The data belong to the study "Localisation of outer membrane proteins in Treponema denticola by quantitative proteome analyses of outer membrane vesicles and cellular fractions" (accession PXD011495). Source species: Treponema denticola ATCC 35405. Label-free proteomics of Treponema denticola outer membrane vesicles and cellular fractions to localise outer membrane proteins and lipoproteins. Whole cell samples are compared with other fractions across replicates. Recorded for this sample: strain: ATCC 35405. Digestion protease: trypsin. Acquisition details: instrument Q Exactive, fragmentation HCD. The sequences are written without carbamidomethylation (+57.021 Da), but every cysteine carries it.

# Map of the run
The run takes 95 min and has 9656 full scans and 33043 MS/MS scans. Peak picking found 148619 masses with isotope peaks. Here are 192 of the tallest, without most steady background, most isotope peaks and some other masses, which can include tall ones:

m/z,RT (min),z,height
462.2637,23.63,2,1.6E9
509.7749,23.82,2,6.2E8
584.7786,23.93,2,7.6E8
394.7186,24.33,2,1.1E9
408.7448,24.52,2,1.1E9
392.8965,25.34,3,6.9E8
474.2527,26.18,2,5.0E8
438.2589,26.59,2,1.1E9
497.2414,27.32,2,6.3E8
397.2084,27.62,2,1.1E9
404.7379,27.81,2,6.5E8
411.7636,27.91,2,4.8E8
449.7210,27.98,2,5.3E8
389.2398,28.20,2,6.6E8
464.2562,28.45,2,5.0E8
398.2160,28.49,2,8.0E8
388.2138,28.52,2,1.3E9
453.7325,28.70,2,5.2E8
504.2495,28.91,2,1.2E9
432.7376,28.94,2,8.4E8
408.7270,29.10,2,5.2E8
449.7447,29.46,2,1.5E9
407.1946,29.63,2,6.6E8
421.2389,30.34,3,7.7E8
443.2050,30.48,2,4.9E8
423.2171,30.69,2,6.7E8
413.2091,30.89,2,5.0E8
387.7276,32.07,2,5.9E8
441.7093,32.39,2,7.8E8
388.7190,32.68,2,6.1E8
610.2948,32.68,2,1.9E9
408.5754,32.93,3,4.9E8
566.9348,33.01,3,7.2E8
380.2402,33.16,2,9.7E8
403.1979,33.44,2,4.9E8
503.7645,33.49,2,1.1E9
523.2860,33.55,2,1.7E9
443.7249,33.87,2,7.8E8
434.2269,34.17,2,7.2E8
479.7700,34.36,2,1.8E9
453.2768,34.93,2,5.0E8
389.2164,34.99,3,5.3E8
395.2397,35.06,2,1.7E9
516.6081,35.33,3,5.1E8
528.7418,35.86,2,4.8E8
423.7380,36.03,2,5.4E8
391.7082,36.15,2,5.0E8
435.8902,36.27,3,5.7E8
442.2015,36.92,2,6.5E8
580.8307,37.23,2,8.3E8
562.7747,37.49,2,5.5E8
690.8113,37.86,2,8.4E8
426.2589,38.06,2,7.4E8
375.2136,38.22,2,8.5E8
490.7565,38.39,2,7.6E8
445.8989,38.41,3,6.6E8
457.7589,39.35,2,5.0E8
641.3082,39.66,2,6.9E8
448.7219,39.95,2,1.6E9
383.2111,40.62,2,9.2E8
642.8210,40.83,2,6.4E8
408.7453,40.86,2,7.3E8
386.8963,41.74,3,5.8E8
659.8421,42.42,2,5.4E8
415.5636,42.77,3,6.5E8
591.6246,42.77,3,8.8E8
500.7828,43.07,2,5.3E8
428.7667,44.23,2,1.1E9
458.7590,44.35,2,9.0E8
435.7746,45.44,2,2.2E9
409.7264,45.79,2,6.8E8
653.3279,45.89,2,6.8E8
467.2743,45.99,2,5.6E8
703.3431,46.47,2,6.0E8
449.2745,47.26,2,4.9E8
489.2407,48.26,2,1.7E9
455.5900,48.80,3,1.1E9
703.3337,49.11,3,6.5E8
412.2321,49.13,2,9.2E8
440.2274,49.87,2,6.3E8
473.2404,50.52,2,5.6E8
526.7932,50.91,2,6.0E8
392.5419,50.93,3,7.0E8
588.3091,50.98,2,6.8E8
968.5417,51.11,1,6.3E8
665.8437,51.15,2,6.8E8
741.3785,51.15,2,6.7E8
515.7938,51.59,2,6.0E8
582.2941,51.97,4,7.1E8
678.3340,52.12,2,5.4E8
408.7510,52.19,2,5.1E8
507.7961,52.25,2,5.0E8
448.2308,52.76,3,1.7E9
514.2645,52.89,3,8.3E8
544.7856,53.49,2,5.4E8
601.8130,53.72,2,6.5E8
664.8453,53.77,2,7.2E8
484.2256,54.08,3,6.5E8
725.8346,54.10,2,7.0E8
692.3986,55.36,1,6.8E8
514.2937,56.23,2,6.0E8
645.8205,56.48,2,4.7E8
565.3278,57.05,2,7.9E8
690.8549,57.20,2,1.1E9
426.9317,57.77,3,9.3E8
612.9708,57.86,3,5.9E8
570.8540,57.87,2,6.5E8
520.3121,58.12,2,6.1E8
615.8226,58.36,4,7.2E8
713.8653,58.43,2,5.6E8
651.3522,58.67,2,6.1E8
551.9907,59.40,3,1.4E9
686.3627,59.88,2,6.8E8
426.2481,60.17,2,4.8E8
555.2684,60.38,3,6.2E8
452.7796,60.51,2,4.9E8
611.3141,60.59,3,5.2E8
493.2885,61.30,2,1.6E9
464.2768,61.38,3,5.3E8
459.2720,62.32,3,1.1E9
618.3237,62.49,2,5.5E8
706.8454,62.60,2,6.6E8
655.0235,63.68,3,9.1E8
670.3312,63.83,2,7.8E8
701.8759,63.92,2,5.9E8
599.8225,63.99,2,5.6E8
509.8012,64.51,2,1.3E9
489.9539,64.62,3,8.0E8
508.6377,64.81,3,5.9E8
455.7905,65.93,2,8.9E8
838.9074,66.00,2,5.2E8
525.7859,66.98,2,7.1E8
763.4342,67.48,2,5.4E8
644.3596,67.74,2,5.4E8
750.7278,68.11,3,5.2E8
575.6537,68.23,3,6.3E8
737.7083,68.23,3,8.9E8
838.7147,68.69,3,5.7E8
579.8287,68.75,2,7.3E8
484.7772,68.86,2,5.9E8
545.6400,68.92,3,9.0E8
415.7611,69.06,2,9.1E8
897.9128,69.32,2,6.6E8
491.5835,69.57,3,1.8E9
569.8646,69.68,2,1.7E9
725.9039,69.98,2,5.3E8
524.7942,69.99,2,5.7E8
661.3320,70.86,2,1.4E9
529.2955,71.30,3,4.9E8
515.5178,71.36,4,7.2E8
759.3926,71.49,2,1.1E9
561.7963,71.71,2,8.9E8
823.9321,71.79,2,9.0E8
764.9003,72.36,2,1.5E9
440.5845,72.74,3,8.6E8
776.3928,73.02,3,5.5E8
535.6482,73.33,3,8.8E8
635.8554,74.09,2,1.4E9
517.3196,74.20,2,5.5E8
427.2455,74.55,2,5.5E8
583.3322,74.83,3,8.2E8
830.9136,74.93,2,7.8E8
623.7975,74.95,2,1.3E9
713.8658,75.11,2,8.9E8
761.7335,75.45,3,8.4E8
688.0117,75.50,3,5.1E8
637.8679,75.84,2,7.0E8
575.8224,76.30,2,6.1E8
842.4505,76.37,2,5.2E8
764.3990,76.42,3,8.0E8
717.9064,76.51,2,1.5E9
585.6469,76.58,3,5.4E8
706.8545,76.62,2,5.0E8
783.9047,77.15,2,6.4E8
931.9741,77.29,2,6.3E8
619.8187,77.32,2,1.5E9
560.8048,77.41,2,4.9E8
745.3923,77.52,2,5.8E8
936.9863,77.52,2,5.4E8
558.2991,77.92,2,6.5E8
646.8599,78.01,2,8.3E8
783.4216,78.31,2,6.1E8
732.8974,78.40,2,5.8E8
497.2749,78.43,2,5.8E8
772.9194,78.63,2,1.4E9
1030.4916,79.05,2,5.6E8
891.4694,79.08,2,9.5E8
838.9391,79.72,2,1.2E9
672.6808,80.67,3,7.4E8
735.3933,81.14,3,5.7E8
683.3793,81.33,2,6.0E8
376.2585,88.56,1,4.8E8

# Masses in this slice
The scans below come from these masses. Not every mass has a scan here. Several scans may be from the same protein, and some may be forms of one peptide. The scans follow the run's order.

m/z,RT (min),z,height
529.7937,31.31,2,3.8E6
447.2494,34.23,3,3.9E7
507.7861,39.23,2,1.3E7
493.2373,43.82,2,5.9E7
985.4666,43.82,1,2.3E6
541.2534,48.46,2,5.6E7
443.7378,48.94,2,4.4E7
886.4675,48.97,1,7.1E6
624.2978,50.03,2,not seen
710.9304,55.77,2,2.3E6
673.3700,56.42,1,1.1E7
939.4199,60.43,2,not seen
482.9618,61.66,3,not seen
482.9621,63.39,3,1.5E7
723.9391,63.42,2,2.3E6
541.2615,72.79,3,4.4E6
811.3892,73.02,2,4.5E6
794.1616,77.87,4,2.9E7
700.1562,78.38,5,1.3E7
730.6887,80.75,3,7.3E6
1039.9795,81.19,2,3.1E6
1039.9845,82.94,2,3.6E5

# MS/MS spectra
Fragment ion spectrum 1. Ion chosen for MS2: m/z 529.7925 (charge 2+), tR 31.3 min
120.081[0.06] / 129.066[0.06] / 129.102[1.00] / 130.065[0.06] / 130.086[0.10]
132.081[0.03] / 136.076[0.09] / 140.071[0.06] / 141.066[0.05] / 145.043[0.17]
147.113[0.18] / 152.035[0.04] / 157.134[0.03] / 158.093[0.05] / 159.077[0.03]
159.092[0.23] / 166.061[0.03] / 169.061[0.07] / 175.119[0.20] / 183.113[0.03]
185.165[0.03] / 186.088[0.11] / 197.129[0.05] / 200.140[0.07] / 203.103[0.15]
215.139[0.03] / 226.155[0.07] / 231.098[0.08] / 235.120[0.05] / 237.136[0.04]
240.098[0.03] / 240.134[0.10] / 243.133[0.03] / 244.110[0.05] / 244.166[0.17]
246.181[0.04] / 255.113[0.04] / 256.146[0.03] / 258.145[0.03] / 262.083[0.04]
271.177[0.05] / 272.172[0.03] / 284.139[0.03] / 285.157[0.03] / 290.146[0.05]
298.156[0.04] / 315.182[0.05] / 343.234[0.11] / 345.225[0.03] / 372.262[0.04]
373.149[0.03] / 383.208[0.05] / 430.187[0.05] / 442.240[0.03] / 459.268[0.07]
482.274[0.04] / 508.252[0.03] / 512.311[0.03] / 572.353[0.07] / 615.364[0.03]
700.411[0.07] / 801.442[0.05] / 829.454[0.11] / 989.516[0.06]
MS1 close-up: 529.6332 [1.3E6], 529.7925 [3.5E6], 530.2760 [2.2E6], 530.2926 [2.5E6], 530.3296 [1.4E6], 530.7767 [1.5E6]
Marked peaks: 129.10 (y1-H2O); 130.09 (y1-NH3); 147.11 (y1); 159.09 (imm(W)); 226.16 (y2-H2O); 240.13 (b2-H2O); 244.17 (y2); 258.15 (b2); 372.26 (y3); 615.36 (y5); 801.44 (y6)
Proposed peptide: KEWGWKPK
Match probability: 99%

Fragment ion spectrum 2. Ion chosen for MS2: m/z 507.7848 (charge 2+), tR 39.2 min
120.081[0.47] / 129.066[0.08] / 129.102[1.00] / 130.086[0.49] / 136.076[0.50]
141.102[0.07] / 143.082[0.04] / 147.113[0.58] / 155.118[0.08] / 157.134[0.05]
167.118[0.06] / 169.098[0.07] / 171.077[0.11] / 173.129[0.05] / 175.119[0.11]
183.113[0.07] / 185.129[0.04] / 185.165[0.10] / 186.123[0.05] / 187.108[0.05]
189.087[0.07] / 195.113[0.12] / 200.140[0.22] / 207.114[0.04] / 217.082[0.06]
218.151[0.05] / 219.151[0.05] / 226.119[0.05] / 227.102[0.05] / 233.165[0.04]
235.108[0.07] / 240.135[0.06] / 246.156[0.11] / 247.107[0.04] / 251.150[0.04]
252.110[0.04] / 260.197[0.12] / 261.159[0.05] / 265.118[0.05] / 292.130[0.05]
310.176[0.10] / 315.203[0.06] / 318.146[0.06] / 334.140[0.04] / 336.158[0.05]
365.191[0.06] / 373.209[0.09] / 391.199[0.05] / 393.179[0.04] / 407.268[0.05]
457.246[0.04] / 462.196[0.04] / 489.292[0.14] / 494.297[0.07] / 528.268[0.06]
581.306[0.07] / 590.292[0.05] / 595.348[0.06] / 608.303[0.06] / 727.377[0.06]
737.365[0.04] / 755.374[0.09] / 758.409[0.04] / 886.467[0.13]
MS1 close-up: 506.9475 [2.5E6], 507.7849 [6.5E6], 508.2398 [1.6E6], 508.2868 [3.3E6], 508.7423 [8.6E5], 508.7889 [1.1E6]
Marked peaks: 120.08 (imm(F)); 129.07 (internal GA); 129.10 (y1-H2O); 130.09 (y1-NH3); 136.08 (imm(Y)); 147.11 (y1); 169.10 (b2-NH3); 171.08 (internal TS-H2O); 186.12 (b2); 189.09 (internal TS); 207.11 (internal AY-CO); 233.17 (internal FI-CO); 235.11 (internal AY); 240.14 (b3-NH3); 247.11 (internal YT-H2O); 260.20 (y2); 261.16 (internal FI); 265.12 (internal YT); 292.13 (internal GAY); 318.15 (internal AYT-H2O); 336.16 (internal AYT); 393.18 (internal GAYT); 407.27 (y3); 494.30 (y4); 590.29 (b6-H2O); 595.35 (y5); 608.30 (b6); 727.38 (a7); 737.37 (b7-H2O); 755.37 (b7); 758.41 (y6); 886.47 (y8)
Proposed peptide: KGAYTSFIK
Match probability: 99%

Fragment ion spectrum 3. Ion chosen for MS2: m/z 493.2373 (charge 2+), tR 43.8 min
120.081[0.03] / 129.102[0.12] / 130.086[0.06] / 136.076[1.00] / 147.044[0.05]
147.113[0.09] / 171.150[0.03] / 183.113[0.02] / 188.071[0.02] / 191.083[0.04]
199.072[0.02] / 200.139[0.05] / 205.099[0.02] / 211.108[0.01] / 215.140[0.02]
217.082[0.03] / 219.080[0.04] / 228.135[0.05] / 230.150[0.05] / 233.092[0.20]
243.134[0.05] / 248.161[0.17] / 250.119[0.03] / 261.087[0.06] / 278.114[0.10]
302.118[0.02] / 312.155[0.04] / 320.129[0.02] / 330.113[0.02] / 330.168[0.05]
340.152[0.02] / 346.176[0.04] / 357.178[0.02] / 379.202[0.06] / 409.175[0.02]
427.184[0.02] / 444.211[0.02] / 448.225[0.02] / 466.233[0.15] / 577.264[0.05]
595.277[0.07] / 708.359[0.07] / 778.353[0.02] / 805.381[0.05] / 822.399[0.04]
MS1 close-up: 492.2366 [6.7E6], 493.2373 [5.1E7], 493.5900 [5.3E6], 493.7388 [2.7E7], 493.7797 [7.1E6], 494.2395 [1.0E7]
Marked peaks: 129.10 (y1-H2O); 130.09 (y1-NH3); 136.08 (imm(Y)); 147.11 (y1); 191.08 (internal SM-CO); 199.07 (internal ES-H2O); 200.14 (internal NL-CO); 215.14 (internal LE-CO); 217.08 (internal ES); 219.08 (internal SM); 228.14 (internal NL); 230.15 (y2-H2O); 243.13 (internal LE); 248.16 (y2); 250.12 (a2); 261.09 (b2-NH3); 278.11 (b2); 302.12 (internal SMT-H2O); 312.16 (internal LES-H2O); 320.13 (internal SMT); 330.17 (internal LES); 357.18 (internal NLE); 379.20 (y3); 444.21 (internal NLES); 448.23 (y4-H2O); 466.23 (y4); 577.26 (y5-H2O); 595.28 (y5); 708.36 (y6); 805.38 (y7-NH3); 822.40 (y7)
Proposed peptide: YNLESMTK
Match probability: 99%

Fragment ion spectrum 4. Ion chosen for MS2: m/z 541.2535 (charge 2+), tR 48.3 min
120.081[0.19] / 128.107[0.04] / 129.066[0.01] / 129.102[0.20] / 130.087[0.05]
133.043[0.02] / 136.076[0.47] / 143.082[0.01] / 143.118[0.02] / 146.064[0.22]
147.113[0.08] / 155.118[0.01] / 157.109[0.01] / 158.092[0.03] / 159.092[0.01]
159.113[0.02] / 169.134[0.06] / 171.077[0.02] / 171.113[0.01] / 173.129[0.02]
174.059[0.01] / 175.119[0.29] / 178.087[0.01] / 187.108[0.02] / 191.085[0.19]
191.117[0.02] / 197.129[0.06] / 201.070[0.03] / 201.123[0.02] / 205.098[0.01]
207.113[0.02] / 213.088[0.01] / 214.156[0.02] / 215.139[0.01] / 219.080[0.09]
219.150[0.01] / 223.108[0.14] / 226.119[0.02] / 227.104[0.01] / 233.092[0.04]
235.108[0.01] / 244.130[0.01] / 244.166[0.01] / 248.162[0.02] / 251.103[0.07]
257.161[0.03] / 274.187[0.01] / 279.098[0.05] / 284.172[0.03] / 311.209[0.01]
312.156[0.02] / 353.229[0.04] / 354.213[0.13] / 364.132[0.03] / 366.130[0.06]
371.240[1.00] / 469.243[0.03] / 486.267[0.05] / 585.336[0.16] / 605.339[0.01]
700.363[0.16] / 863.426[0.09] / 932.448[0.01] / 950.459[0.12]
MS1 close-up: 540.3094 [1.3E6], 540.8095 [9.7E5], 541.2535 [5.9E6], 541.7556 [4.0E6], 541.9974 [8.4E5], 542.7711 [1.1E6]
Marked peaks: 136.08 (imm(Y)); 157.11 (y1-H2O); 158.09 (y1-NH3); 169.13 (internal PV-CO); 175.12 (y1); 191.09 (a2); 197.13 (internal PV); 201.07 (b2-H2O); 213.09 (internal DP); 219.08 (b2); 223.11 (internal SY-CO); 233.09 (internal SY-H2O); 251.10 (internal SY); 257.16 (y2-NH3); 274.19 (y2); 279.10 (internal YD); 312.16 (internal VDP); 353.23 (y3-H2O); 354.21 (y3-NH3); 364.13 (b3-H2O); 366.13 (internal SYD); 371.24 (y3); 469.24 (y4-NH3); 486.27 (y4); 585.34 (y5); 700.36 (y6); 863.43 (y7); 932.45 (y8-H2O); 950.46 (y8)
Proposed peptide: MSYDVDPVR
Match probability: 99%

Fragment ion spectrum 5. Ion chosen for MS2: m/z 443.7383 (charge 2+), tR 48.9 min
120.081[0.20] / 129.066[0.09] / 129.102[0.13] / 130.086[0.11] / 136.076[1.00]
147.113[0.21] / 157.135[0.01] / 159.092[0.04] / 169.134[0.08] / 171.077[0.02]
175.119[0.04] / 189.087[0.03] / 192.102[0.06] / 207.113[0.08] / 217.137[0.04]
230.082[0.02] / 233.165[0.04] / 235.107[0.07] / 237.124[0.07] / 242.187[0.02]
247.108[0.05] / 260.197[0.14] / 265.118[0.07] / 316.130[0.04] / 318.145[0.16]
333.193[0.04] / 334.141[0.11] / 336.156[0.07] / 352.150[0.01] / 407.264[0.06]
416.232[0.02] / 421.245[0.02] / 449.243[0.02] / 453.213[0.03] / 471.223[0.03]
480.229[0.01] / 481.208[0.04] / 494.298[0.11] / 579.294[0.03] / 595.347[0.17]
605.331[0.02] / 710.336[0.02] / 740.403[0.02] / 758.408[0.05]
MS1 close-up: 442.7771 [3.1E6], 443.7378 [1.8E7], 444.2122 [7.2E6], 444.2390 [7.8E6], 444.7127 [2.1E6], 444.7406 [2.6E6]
Against scan 2, this peptide measures about 128.09 Da lighter. The peaks in common include scan 2's y1, y2, y3, y4, y5 and y6.
Marked peaks: 120.08 (imm(F)); 129.07 (b2); 129.10 (y1-H2O); 130.09 (y1-NH3); 136.08 (imm(Y)); 147.11 (y1); 171.08 (internal TS-H2O); 189.09 (internal TS); 207.11 (internal AY-CO); 235.11 (internal AY); 237.12 (internal YT-CO); 242.19 (y2-H2O); 247.11 (internal YT-H2O); 260.20 (y2); 265.12 (internal YT); 318.15 (internal AYT-H2O); 334.14 (internal YTS-H2O); 336.16 (internal AYT); 352.15 (internal YTS); 407.26 (y3); 449.24 (internal TSFI); 494.30 (y4); 595.35 (y5); 740.40 (y6-H2O); 758.41 (y6)
Proposed peptide: GAYTSFIK
Match probability: 99%

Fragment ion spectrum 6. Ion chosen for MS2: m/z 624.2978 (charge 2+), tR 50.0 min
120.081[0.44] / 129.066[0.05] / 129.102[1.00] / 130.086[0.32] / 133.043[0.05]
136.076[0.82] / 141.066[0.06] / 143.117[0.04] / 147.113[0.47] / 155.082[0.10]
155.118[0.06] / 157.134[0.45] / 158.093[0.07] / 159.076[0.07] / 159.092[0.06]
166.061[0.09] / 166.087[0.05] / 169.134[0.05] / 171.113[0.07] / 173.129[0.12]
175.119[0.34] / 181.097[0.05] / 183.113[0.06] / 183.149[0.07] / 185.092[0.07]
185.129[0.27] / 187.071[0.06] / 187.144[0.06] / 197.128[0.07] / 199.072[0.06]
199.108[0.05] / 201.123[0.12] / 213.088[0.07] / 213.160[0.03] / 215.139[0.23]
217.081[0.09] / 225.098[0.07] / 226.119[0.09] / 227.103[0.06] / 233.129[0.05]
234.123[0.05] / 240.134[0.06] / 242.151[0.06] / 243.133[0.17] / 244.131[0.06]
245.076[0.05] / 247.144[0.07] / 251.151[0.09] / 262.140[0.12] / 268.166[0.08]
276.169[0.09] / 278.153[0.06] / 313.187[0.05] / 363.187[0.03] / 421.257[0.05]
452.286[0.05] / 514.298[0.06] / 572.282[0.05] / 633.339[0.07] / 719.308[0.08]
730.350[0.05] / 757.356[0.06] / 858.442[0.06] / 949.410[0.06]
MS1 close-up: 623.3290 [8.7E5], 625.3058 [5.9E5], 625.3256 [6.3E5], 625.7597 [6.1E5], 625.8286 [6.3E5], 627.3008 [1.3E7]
Marked peaks: -
Proposed peptide: no peptide assigned

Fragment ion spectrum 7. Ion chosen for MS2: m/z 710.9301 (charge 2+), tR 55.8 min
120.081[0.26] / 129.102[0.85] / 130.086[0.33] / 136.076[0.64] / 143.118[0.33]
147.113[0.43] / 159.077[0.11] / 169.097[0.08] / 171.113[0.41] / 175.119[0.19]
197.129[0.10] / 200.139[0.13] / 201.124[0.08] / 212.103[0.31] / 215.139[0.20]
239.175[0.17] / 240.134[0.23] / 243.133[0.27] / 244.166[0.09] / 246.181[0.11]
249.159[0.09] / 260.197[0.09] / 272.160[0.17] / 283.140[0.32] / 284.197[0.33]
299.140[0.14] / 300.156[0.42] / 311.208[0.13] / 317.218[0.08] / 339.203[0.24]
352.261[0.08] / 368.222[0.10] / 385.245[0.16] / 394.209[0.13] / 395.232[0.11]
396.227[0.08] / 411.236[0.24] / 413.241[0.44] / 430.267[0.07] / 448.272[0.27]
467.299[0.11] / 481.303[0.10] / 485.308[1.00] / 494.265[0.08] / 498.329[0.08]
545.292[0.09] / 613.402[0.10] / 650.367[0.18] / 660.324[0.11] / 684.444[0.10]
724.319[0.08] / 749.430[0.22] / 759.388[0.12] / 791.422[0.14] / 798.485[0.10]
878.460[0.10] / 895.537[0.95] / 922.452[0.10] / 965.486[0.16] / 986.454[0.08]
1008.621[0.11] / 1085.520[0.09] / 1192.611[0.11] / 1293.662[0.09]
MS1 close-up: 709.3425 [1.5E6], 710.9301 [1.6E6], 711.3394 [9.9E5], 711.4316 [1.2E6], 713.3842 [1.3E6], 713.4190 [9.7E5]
Marked peaks: 129.10 (y1-H2O); 130.09 (y1-NH3); 143.12 (a2); 147.11 (y1); 171.11 (b2); 240.13 (internal PAA); 246.18 (y2); 283.14 (internal PNA); 284.20 (b3); 300.16 (internal GIE); 317.22 (y3); 339.20 (internal PAAV); 385.25 (a4); 395.23 (b4-H2O); 396.23 (internal LPNA); 411.24 (internal PNAK); 413.24 (b4); 448.27 (y9++); 485.31 (y5); 613.40 (y6); 684.44 (y7); 798.49 (y8); 895.54 (y9); 1008.62 (y10)
Proposed peptide: LGIELPNAKPAAVK
Match probability: 99%
Likely also present: TGIYYVDDSM(ox)IK (2+), giving 159.08 (b2); 260.20 (y2); 272.16 (b3); 494.27 (y4); 724.32 (y6); 986.45 (y8)

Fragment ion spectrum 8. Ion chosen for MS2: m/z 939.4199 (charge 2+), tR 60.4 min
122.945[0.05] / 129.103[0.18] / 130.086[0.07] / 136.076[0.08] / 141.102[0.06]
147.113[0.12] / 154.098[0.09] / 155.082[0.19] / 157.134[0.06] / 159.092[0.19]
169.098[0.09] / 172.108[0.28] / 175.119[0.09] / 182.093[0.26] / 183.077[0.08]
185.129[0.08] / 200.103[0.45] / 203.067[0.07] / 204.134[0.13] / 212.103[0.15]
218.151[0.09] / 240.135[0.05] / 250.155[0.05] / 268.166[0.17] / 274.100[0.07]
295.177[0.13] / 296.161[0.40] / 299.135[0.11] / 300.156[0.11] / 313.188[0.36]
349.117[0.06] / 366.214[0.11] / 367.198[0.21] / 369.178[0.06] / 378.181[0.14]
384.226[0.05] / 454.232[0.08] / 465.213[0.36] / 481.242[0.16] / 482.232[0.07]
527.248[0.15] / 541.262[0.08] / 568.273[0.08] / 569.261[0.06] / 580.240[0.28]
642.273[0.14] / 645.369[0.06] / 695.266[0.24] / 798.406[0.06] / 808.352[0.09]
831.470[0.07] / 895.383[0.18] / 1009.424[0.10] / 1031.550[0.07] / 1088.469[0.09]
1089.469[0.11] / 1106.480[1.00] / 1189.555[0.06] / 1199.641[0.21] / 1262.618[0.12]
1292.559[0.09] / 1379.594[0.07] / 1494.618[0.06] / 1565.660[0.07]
Marked peaks: 129.10 (y1-H2O); 130.09 (y1-NH3); 147.11 (y1); 157.13 (internal AI-CO); 159.09 (imm(W)); 172.11 (a2); 182.09 (b2-H2O); 183.08 (b2-NH3); 185.13 (internal AI); 200.10 (b2); 203.07 (internal DS); 212.10 (internal PN); 218.15 (y2); 295.18 (b3-H2O); 296.16 (b3-NH3); 299.14 (internal PNS); 300.16 (internal IAD); 313.19 (b3); 366.21 (b4-H2O); 367.20 (b4-NH3); 378.18 (y3); 384.23 (b4); 465.21 (y4); 481.24 (b5-H2O); 527.25 (internal PNSLD); 568.27 (b6-H2O); 569.26 (b6-NH3); 580.24 (y5); 642.27 (internal PNSLDD); 695.27 (y6); 808.35 (y7); 895.38 (y8); 1009.42 (y9); 1088.47 (y10-H2O); 1089.47 (y10-H2O isotope); 1106.48 (y10); 1292.56 (y11); 1379.59 (y12); 1494.62 (y13); 1565.66 (y14)
Proposed peptide: QAIADSWPNSLDDSCAK
Match probability: 99%

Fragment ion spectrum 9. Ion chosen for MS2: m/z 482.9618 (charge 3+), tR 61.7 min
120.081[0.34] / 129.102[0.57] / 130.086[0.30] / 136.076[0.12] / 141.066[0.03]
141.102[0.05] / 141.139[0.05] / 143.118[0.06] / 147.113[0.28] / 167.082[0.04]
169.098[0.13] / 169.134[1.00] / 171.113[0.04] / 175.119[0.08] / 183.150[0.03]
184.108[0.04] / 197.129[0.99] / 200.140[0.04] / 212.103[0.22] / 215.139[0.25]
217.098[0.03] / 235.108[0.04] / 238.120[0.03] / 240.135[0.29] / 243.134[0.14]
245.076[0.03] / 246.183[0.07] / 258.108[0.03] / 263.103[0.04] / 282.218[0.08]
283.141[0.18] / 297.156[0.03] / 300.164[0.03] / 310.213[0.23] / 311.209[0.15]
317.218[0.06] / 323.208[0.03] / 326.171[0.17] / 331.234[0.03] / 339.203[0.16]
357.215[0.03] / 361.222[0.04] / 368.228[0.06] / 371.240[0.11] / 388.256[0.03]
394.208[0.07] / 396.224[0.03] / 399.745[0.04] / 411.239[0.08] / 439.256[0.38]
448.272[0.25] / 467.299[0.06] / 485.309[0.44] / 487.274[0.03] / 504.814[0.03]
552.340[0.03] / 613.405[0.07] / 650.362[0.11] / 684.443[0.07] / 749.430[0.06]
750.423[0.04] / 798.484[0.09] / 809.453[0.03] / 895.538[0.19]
Relative to scan 7, the neutral mass is about 26.02 Da heavier. The peaks in common include scan 7's y2, y3, y5, y6, y7, y8, y9 and y9++. Moved by the same mass: scan 7's b2 to 197.13, b3 to 310.21, b4 to 439.26.
Marked peaks: 129.10 (y1-H2O); 130.09 (y1-NH3); 141.10 (internal PA-CO); 143.12 (internal GI-CO); 147.11 (y1); 169.10 (internal PA); 169.13 (a2); 171.11 (internal GI); 184.11 (internal PN-CO); 197.13 (b2); 200.14 (internal AK); 212.10 (internal PN); 215.14 (internal IE-CO); 240.14 (internal PAA); 243.13 (internal IE); 246.18 (y2); 282.22 (a3); 283.14 (internal PNA); 310.21 (b3); 317.22 (y3); 339.20 (internal PAAV); 368.23 (internal AKPA); 388.26 (y4); 396.22 (internal LPNA); 399.75 (y8++); 411.24 (internal PNAK); 439.26 (b4); 448.27 (y9++); 485.31 (y5); 504.81 (y10++); 552.34 (b5); 613.41 (y6); 684.44 (y7); 798.48 (y8); 895.54 (y9)
Proposed peptide: (+26)-LGIELPNAKPAAVK
Match probability: 90%

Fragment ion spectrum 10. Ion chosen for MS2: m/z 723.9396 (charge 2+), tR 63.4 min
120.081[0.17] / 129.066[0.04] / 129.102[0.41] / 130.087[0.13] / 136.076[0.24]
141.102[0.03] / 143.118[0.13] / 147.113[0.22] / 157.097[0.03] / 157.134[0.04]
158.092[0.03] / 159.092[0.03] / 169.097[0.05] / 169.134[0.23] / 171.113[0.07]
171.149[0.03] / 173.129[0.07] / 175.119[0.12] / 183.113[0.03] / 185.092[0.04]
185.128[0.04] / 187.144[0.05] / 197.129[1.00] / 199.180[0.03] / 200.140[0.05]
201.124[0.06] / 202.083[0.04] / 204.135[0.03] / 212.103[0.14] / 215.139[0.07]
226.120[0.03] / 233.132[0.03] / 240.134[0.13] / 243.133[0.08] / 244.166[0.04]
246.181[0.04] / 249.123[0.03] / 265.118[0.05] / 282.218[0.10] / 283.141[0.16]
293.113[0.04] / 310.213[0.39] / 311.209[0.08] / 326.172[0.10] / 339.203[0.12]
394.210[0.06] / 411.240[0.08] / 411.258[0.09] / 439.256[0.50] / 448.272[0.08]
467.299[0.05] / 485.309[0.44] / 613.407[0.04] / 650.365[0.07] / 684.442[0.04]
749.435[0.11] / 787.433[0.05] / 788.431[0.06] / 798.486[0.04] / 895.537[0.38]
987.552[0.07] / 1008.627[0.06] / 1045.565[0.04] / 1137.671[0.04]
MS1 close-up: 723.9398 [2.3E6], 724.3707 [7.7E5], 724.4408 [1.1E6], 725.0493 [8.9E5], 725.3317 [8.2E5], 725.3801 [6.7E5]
The same neutral mass as scan 9, in a different charge state, but 2 min later. Recurring here: that scan's y1, y2, y5, y6, y7, y8, y9 and y9++.
Marked peaks: 129.10 (y1-H2O); 130.09 (y1-NH3); 141.10 (internal PA-CO); 143.12 (internal GI-CO); 147.11 (y1); 169.10 (internal PA); 169.13 (a2); 171.11 (internal GI); 197.13 (b2); 200.14 (internal AK); 212.10 (internal PN); 215.14 (internal IE-CO); 240.13 (internal PAA); 243.13 (internal IE); 246.18 (y2); 282.22 (a3); 283.14 (internal PNA); 310.21 (b3); 339.20 (internal PAAV); 411.26 (a4); 439.26 (b4); 448.27 (y9++); 485.31 (y5); 613.41 (y6); 684.44 (y7); 798.49 (y8); 895.54 (y9); 1008.63 (y10); 1137.67 (y11)
Proposed peptide: (+26)-LGIELPNAKPAAVK
Match probability: 90%

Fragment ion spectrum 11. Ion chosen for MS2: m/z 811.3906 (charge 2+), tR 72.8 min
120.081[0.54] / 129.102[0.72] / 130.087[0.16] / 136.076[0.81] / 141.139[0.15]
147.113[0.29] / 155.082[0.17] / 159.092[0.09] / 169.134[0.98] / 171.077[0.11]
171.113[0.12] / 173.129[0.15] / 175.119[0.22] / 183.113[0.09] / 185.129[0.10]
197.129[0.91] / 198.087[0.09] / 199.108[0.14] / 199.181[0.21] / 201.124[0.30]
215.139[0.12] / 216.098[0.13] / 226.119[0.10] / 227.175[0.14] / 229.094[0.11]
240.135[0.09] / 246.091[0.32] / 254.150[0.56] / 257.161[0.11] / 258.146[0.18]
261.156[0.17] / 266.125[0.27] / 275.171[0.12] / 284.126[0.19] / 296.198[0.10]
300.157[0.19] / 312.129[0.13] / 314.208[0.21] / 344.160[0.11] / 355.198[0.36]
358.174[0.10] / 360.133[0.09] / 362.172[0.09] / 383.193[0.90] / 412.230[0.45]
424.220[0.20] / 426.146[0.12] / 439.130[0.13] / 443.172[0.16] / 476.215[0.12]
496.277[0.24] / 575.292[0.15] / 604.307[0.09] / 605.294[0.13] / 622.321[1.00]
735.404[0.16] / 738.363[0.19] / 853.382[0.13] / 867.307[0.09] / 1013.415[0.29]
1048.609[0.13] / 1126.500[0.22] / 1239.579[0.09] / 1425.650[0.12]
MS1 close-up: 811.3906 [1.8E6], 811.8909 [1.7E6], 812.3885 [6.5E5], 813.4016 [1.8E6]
Marked peaks: 129.10 (y1-H2O); 130.09 (y1-NH3); 136.08 (imm(Y)); 147.11 (y1); 169.13 (a2); 197.13 (b2); 199.18 (internal LL-CO); 227.18 (internal LL); 254.15 (b3); 257.16 (y2-H2O); 258.15 (y2-NH3); 266.13 (internal HQ); 275.17 (y2); 300.16 (internal GEL); 355.20 (a4); 383.19 (b4); 412.23 (y3); 439.13 (internal CDY); 496.28 (b5); 575.29 (y4); 738.36 (y5); 853.38 (y6); 1013.42 (y7); 1126.50 (y8); 1239.58 (y9); 1425.65 (y11)
Proposed peptide: (+26)-VAGELLCDYYHQK
Match probability: 90%

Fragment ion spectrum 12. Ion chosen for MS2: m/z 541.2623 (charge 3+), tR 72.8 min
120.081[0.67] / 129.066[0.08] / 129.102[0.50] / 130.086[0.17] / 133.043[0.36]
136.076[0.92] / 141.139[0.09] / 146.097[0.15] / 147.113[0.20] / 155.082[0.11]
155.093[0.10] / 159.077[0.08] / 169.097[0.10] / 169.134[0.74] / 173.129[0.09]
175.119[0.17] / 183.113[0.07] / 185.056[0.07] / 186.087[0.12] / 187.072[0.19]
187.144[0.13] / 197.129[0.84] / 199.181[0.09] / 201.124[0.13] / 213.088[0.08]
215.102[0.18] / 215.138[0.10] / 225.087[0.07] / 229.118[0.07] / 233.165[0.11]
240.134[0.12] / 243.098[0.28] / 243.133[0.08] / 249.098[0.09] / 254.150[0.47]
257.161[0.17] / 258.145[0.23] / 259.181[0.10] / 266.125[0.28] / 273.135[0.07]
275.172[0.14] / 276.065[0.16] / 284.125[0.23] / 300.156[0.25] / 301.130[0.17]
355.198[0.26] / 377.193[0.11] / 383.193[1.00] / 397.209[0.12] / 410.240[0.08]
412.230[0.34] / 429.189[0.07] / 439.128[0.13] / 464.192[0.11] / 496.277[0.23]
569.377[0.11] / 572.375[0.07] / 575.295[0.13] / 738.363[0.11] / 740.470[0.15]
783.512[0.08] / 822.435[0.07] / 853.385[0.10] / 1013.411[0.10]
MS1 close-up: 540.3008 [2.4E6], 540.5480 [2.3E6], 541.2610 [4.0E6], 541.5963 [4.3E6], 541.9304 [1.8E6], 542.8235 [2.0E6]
The same neutral mass as scan 11, in a different charge state and at about the same time. Recurring here: scan 11's b5, y1, y2, y3, y4, y5, y6 and y7.
Marked peaks: 129.07 (internal AG); 129.10 (y1-H2O); 130.09 (y1-NH3); 133.04 (imm(C(cam))); 136.08 (imm(Y)); 147.11 (y1); 159.08 (internal GE-CO); 169.13 (a2); 187.07 (internal GE); 197.13 (b2); 215.14 (internal EL-CO); 243.13 (internal EL); 254.15 (b3); 257.16 (y2-H2O); 258.15 (y2-NH3); 266.13 (internal HQ); 273.14 (internal YH-CO); 275.17 (y2); 276.07 (internal CD); 300.16 (internal GEL); 301.13 (internal YH); 355.20 (a4); 383.19 (b4); 412.23 (y3); 429.19 (internal YHQ); 439.13 (internal CDY); 464.19 (internal YYH); 496.28 (b5); 575.30 (y4); 738.36 (y5); 853.39 (y6); 1013.41 (y7)
Proposed peptide: (+26)-VAGELLCDYYHQK
Match probability: 90%

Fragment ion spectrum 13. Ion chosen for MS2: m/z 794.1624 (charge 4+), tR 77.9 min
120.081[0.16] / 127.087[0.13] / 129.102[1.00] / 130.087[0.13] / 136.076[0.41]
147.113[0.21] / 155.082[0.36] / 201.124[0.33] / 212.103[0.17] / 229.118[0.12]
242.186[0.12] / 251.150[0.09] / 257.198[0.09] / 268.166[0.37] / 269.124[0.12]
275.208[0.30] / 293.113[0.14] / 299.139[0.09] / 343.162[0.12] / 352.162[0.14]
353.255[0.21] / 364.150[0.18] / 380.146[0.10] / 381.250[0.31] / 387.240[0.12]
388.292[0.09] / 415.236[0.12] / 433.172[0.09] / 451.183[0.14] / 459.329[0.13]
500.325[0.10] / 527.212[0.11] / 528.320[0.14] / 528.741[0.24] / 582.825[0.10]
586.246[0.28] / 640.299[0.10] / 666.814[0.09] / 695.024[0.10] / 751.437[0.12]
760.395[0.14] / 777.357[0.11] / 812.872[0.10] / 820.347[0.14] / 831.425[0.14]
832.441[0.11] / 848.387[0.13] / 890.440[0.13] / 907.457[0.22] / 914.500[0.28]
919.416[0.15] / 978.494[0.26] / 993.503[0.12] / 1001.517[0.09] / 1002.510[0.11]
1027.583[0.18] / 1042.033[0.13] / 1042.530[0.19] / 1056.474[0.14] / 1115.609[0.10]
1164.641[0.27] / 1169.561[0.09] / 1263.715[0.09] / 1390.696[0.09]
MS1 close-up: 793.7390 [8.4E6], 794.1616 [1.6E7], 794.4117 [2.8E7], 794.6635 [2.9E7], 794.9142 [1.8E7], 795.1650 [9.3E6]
Marked peaks: 120.08 (imm(F)); 129.10 (y1-H2O); 130.09 (y1-NH3); 136.08 (imm(Y)); 147.11 (y1); 212.10 (internal PGG); 251.15 (y6+++); 257.20 (y2-H2O); 268.17 (internal PGL); 269.12 (internal PGGG); 275.21 (y2); 364.15 (internal YEA); 380.15 (internal SYE); 381.25 (internal PGLI); 387.24 (a4); 388.29 (y3); 415.24 (b4); 451.18 (internal SYEA); 459.33 (y4); 500.33 (a5); 527.21 (internal YYEA); 528.32 (b5); 582.83 (y9++); 695.02 (y19+++); 751.44 (y6); 907.46 (b8); 914.50 (y7); 978.49 (b9); 993.50 (y18++); 1027.58 (y8); 1042.03 (y19++); 1042.53 (y19++ isotope); 1164.64 (y9); 1263.72 (y10)
Proposed peptide: FPGLISYEALPGGGTTDYAVHIYYEALKK
Match probability: 99%

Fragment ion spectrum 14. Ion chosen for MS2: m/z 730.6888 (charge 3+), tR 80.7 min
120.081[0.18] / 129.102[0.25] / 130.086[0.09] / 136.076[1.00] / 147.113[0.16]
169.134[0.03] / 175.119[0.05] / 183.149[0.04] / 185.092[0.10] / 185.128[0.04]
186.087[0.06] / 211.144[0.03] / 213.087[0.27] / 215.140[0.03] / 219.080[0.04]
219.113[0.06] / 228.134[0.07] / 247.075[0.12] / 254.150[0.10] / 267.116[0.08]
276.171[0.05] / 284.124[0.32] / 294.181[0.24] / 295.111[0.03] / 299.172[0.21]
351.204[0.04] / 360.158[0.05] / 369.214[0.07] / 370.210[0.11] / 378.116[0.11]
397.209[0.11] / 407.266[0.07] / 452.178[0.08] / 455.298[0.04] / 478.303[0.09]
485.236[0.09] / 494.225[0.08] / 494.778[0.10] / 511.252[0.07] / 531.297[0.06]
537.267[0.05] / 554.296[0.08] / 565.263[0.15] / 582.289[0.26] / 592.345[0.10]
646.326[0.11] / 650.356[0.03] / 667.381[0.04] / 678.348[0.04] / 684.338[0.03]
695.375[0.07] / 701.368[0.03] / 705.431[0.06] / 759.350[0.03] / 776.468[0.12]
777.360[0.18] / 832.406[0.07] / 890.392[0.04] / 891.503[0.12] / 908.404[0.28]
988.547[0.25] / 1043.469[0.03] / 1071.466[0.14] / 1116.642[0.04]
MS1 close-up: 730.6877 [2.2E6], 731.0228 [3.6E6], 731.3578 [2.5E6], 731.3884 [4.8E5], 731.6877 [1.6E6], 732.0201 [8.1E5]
Marked peaks: 120.08 (imm(F)); 129.10 (y1-H2O); 130.09 (y1-NH3); 136.08 (imm(Y)); 147.11 (y1); 185.09 (internal PD-CO); 185.13 (internal AL); 186.09 (internal NA); 213.09 (internal PD); 215.14 (internal TL); 219.08 (internal MD-CO); 228.13 (internal LN); 247.08 (internal MD); 267.12 (internal MY-CO); 276.17 (y2-H2O); 284.12 (internal PDA); 294.18 (y2); 295.11 (internal MY); 299.17 (internal ALN); 360.16 (internal LMD); 370.21 (internal ALNA); 378.12 (internal MDM); 397.21 (internal PDAL); 407.27 (y3); 478.30 (y4); 494.78 (y9++); 511.25 (internal PDALN); 531.30 (b5); 582.29 (internal PDALNA); 592.35 (y5); 646.33 (b6); 705.43 (y6); 759.35 (b7-H2O); 776.47 (y7); 777.36 (b7); 890.39 (b8-H2O); 891.50 (y8); 908.40 (b8); 988.55 (y9); 1043.47 (a9); 1071.47 (b9)
Proposed peptide: KGTLMDMMYMPDALNAIFK
Match probability: 99%

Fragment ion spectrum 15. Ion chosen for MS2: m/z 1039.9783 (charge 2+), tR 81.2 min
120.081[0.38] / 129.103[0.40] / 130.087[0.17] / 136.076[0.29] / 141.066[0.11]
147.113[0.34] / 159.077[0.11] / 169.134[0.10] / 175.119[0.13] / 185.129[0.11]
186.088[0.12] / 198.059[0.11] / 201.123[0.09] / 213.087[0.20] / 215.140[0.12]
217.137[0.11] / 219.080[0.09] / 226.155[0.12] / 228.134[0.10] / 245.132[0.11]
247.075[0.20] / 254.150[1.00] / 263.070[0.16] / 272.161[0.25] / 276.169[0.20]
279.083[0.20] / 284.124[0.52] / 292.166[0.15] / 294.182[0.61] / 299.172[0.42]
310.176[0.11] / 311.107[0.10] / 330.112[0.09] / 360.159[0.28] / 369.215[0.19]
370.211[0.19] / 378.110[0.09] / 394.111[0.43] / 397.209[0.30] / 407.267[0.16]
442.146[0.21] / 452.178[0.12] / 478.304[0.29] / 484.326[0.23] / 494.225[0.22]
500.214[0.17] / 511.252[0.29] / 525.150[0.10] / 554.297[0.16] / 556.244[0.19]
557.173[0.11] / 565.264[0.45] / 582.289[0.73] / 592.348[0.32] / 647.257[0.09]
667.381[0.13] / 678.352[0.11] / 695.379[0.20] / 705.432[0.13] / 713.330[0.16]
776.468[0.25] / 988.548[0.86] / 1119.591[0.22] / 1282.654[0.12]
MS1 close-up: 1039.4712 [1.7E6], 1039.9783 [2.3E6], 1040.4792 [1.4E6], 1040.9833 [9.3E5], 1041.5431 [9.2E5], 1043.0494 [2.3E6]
Marked peaks: 120.08 (imm(F)); 129.10 (y1-H2O); 130.09 (y1-NH3); 136.08 (imm(Y)); 141.07 (b2-H2O); 147.11 (y1); 159.08 (b2); 254.15 (b3-H2O); 272.16 (b3); 276.17 (y2-H2O); 284.12 (internal PDA); 294.18 (y2); 299.17 (internal ALN); 360.16 (internal LMD); 370.21 (internal ALNA); 394.11 (internal MDM(ox)); 397.21 (internal PDAL); 407.27 (y3); 442.15 (internal M(ox)MY); 478.30 (y4); 500.21 (b5-H2O); 511.25 (internal PDALN); 525.15 (internal MDM(ox)M); 557.17 (internal DM(ox)MY); 582.29 (internal PDALNA); 592.35 (y5); 647.26 (b6-H2O); 705.43 (y6); 776.47 (y7); 988.55 (y9); 1119.59 (y10); 1282.65 (y11)
Proposed peptide: GTLMDM(ox)MYMPDALNAIFK via the M+1 peak
Match probability: 70%
Other possibilities: GTLMDMM(ox)YMPDALNAIFK via the M+1 peak, 25%
The fragments leave the site open.

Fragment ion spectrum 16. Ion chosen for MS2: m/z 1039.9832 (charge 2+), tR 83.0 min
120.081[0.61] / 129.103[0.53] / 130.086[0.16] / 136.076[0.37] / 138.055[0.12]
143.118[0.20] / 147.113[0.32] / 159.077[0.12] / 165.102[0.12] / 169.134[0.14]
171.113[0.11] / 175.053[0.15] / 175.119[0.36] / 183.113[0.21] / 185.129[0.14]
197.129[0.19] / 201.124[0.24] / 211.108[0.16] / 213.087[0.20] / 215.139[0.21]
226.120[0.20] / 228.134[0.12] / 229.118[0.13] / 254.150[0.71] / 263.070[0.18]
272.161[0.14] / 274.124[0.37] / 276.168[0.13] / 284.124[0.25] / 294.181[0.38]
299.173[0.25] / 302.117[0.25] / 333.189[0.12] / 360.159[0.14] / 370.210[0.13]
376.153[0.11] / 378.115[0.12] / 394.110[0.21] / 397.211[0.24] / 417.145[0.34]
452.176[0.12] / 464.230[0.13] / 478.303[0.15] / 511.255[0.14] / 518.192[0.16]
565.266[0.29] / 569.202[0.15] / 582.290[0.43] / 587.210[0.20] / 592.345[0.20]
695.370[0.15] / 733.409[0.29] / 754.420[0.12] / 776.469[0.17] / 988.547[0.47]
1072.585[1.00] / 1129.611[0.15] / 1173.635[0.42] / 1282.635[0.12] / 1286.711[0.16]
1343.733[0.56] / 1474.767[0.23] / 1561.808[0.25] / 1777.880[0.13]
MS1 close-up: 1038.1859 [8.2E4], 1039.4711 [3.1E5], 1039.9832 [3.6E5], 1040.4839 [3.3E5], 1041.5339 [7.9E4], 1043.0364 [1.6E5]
Marked peaks: 120.08 (imm(F)); 129.10 (y1-H2O); 130.09 (y1-NH3); 136.08 (imm(Y)); 147.11 (y1); 159.08 (b2); 254.15 (b3-H2O); 272.16 (b3); 284.12 (internal PDA); 294.18 (y2); 299.17 (internal ALN); 360.16 (internal LMD); 370.21 (internal ALNA); 378.12 (internal MDM); 394.11 (internal DMM(ox)); 397.21 (internal PDAL); 478.30 (y4); 511.26 (internal PDALN); 582.29 (internal PDALNA); 592.35 (y5); 776.47 (y7); 988.55 (y9)
Proposed peptide: GTLMDMM(ox)YMPDALNAIFK via the M+1 peak
Match probability: 75%
Other possibilities: GTLMDM(ox)MYMPDALNAIFK via the M+1 peak, 20%
The fragments leave the site open.

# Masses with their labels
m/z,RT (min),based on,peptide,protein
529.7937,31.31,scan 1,KEWGWKPK,NAD-dependent epimerase/dehydratase domain-containing protein (Q73JL7)
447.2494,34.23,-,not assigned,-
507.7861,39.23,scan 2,KGAYTSFIK,NAD-dependent epimerase/dehydratase domain-containing protein (Q73JL7)
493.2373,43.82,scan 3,YNLESMTK,NAD-dependent epimerase/dehydratase domain-containing protein (Q73JL7)
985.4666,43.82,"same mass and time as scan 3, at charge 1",YNLESMTK,NAD-dependent epimerase/dehydratase domain-containing protein (Q73JL7)
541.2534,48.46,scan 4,MSYDVDPVR,NAD-dependent epimerase/dehydratase domain-containing protein (Q73JL7)
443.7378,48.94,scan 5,GAYTSFIK,NAD-dependent epimerase/dehydratase domain-containing protein (Q73JL7)
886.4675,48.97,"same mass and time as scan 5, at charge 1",GAYTSFIK,NAD-dependent epimerase/dehydratase domain-containing protein (Q73JL7)
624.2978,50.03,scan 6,not assigned,-
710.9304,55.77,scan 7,LGIELPNAKPAAVK,NAD-dependent epimerase/dehydratase domain-containing protein (Q73JL7)
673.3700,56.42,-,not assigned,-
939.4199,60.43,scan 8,QAIADSWPNSLDDSCAK,NAD-dependent epimerase/dehydratase domain-containing protein (Q73JL7)
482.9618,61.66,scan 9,(+26)-LGIELPNAKPAAVK,NAD-dependent epimerase/dehydratase domain-containing protein (Q73JL7)
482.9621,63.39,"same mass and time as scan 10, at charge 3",(+26)-LGIELPNAKPAAVK,NAD-dependent epimerase/dehydratase domain-containing protein (Q73JL7)
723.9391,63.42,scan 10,(+26)-LGIELPNAKPAAVK,NAD-dependent epimerase/dehydratase domain-containing protein (Q73JL7)
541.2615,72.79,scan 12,(+26)-VAGELLCDYYHQK,NAD-dependent epimerase/dehydratase domain-containing protein (Q73JL7)
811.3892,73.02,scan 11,(+26)-VAGELLCDYYHQK,NAD-dependent epimerase/dehydratase domain-containing protein (Q73JL7)
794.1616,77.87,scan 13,FPGLISYEALPGGGTTDYAVHIYYEALKK,NAD-dependent epimerase/dehydratase domain-containing protein (Q73JL7)
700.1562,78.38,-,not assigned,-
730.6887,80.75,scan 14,KGTLMDMMYMPDALNAIFK,NAD-dependent epimerase/dehydratase domain-containing protein (Q73JL7)
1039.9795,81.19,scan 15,GTLMDM(ox)MYMPDALNAIFK via the M+1 peak (site uncertain),NAD-dependent epimerase/dehydratase domain-containing protein (Q73JL7)
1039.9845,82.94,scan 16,GTLMDMM(ox)YMPDALNAIFK via the M+1 peak (site uncertain),NAD-dependent epimerase/dehydratase domain-containing protein (Q73JL7)

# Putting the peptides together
- Scans 1, 2, 3, 4, 5, 7, 8, 9, 10, 11, 12, 13, 14, 15 and 16: 11 peptides of NAD-dependent epimerase/dehydratase domain-containing protein (TDE_2401, Q73JL7). These scans cover residues 149-161, 171-226, 266-307 and 317-330 of its 378 residues.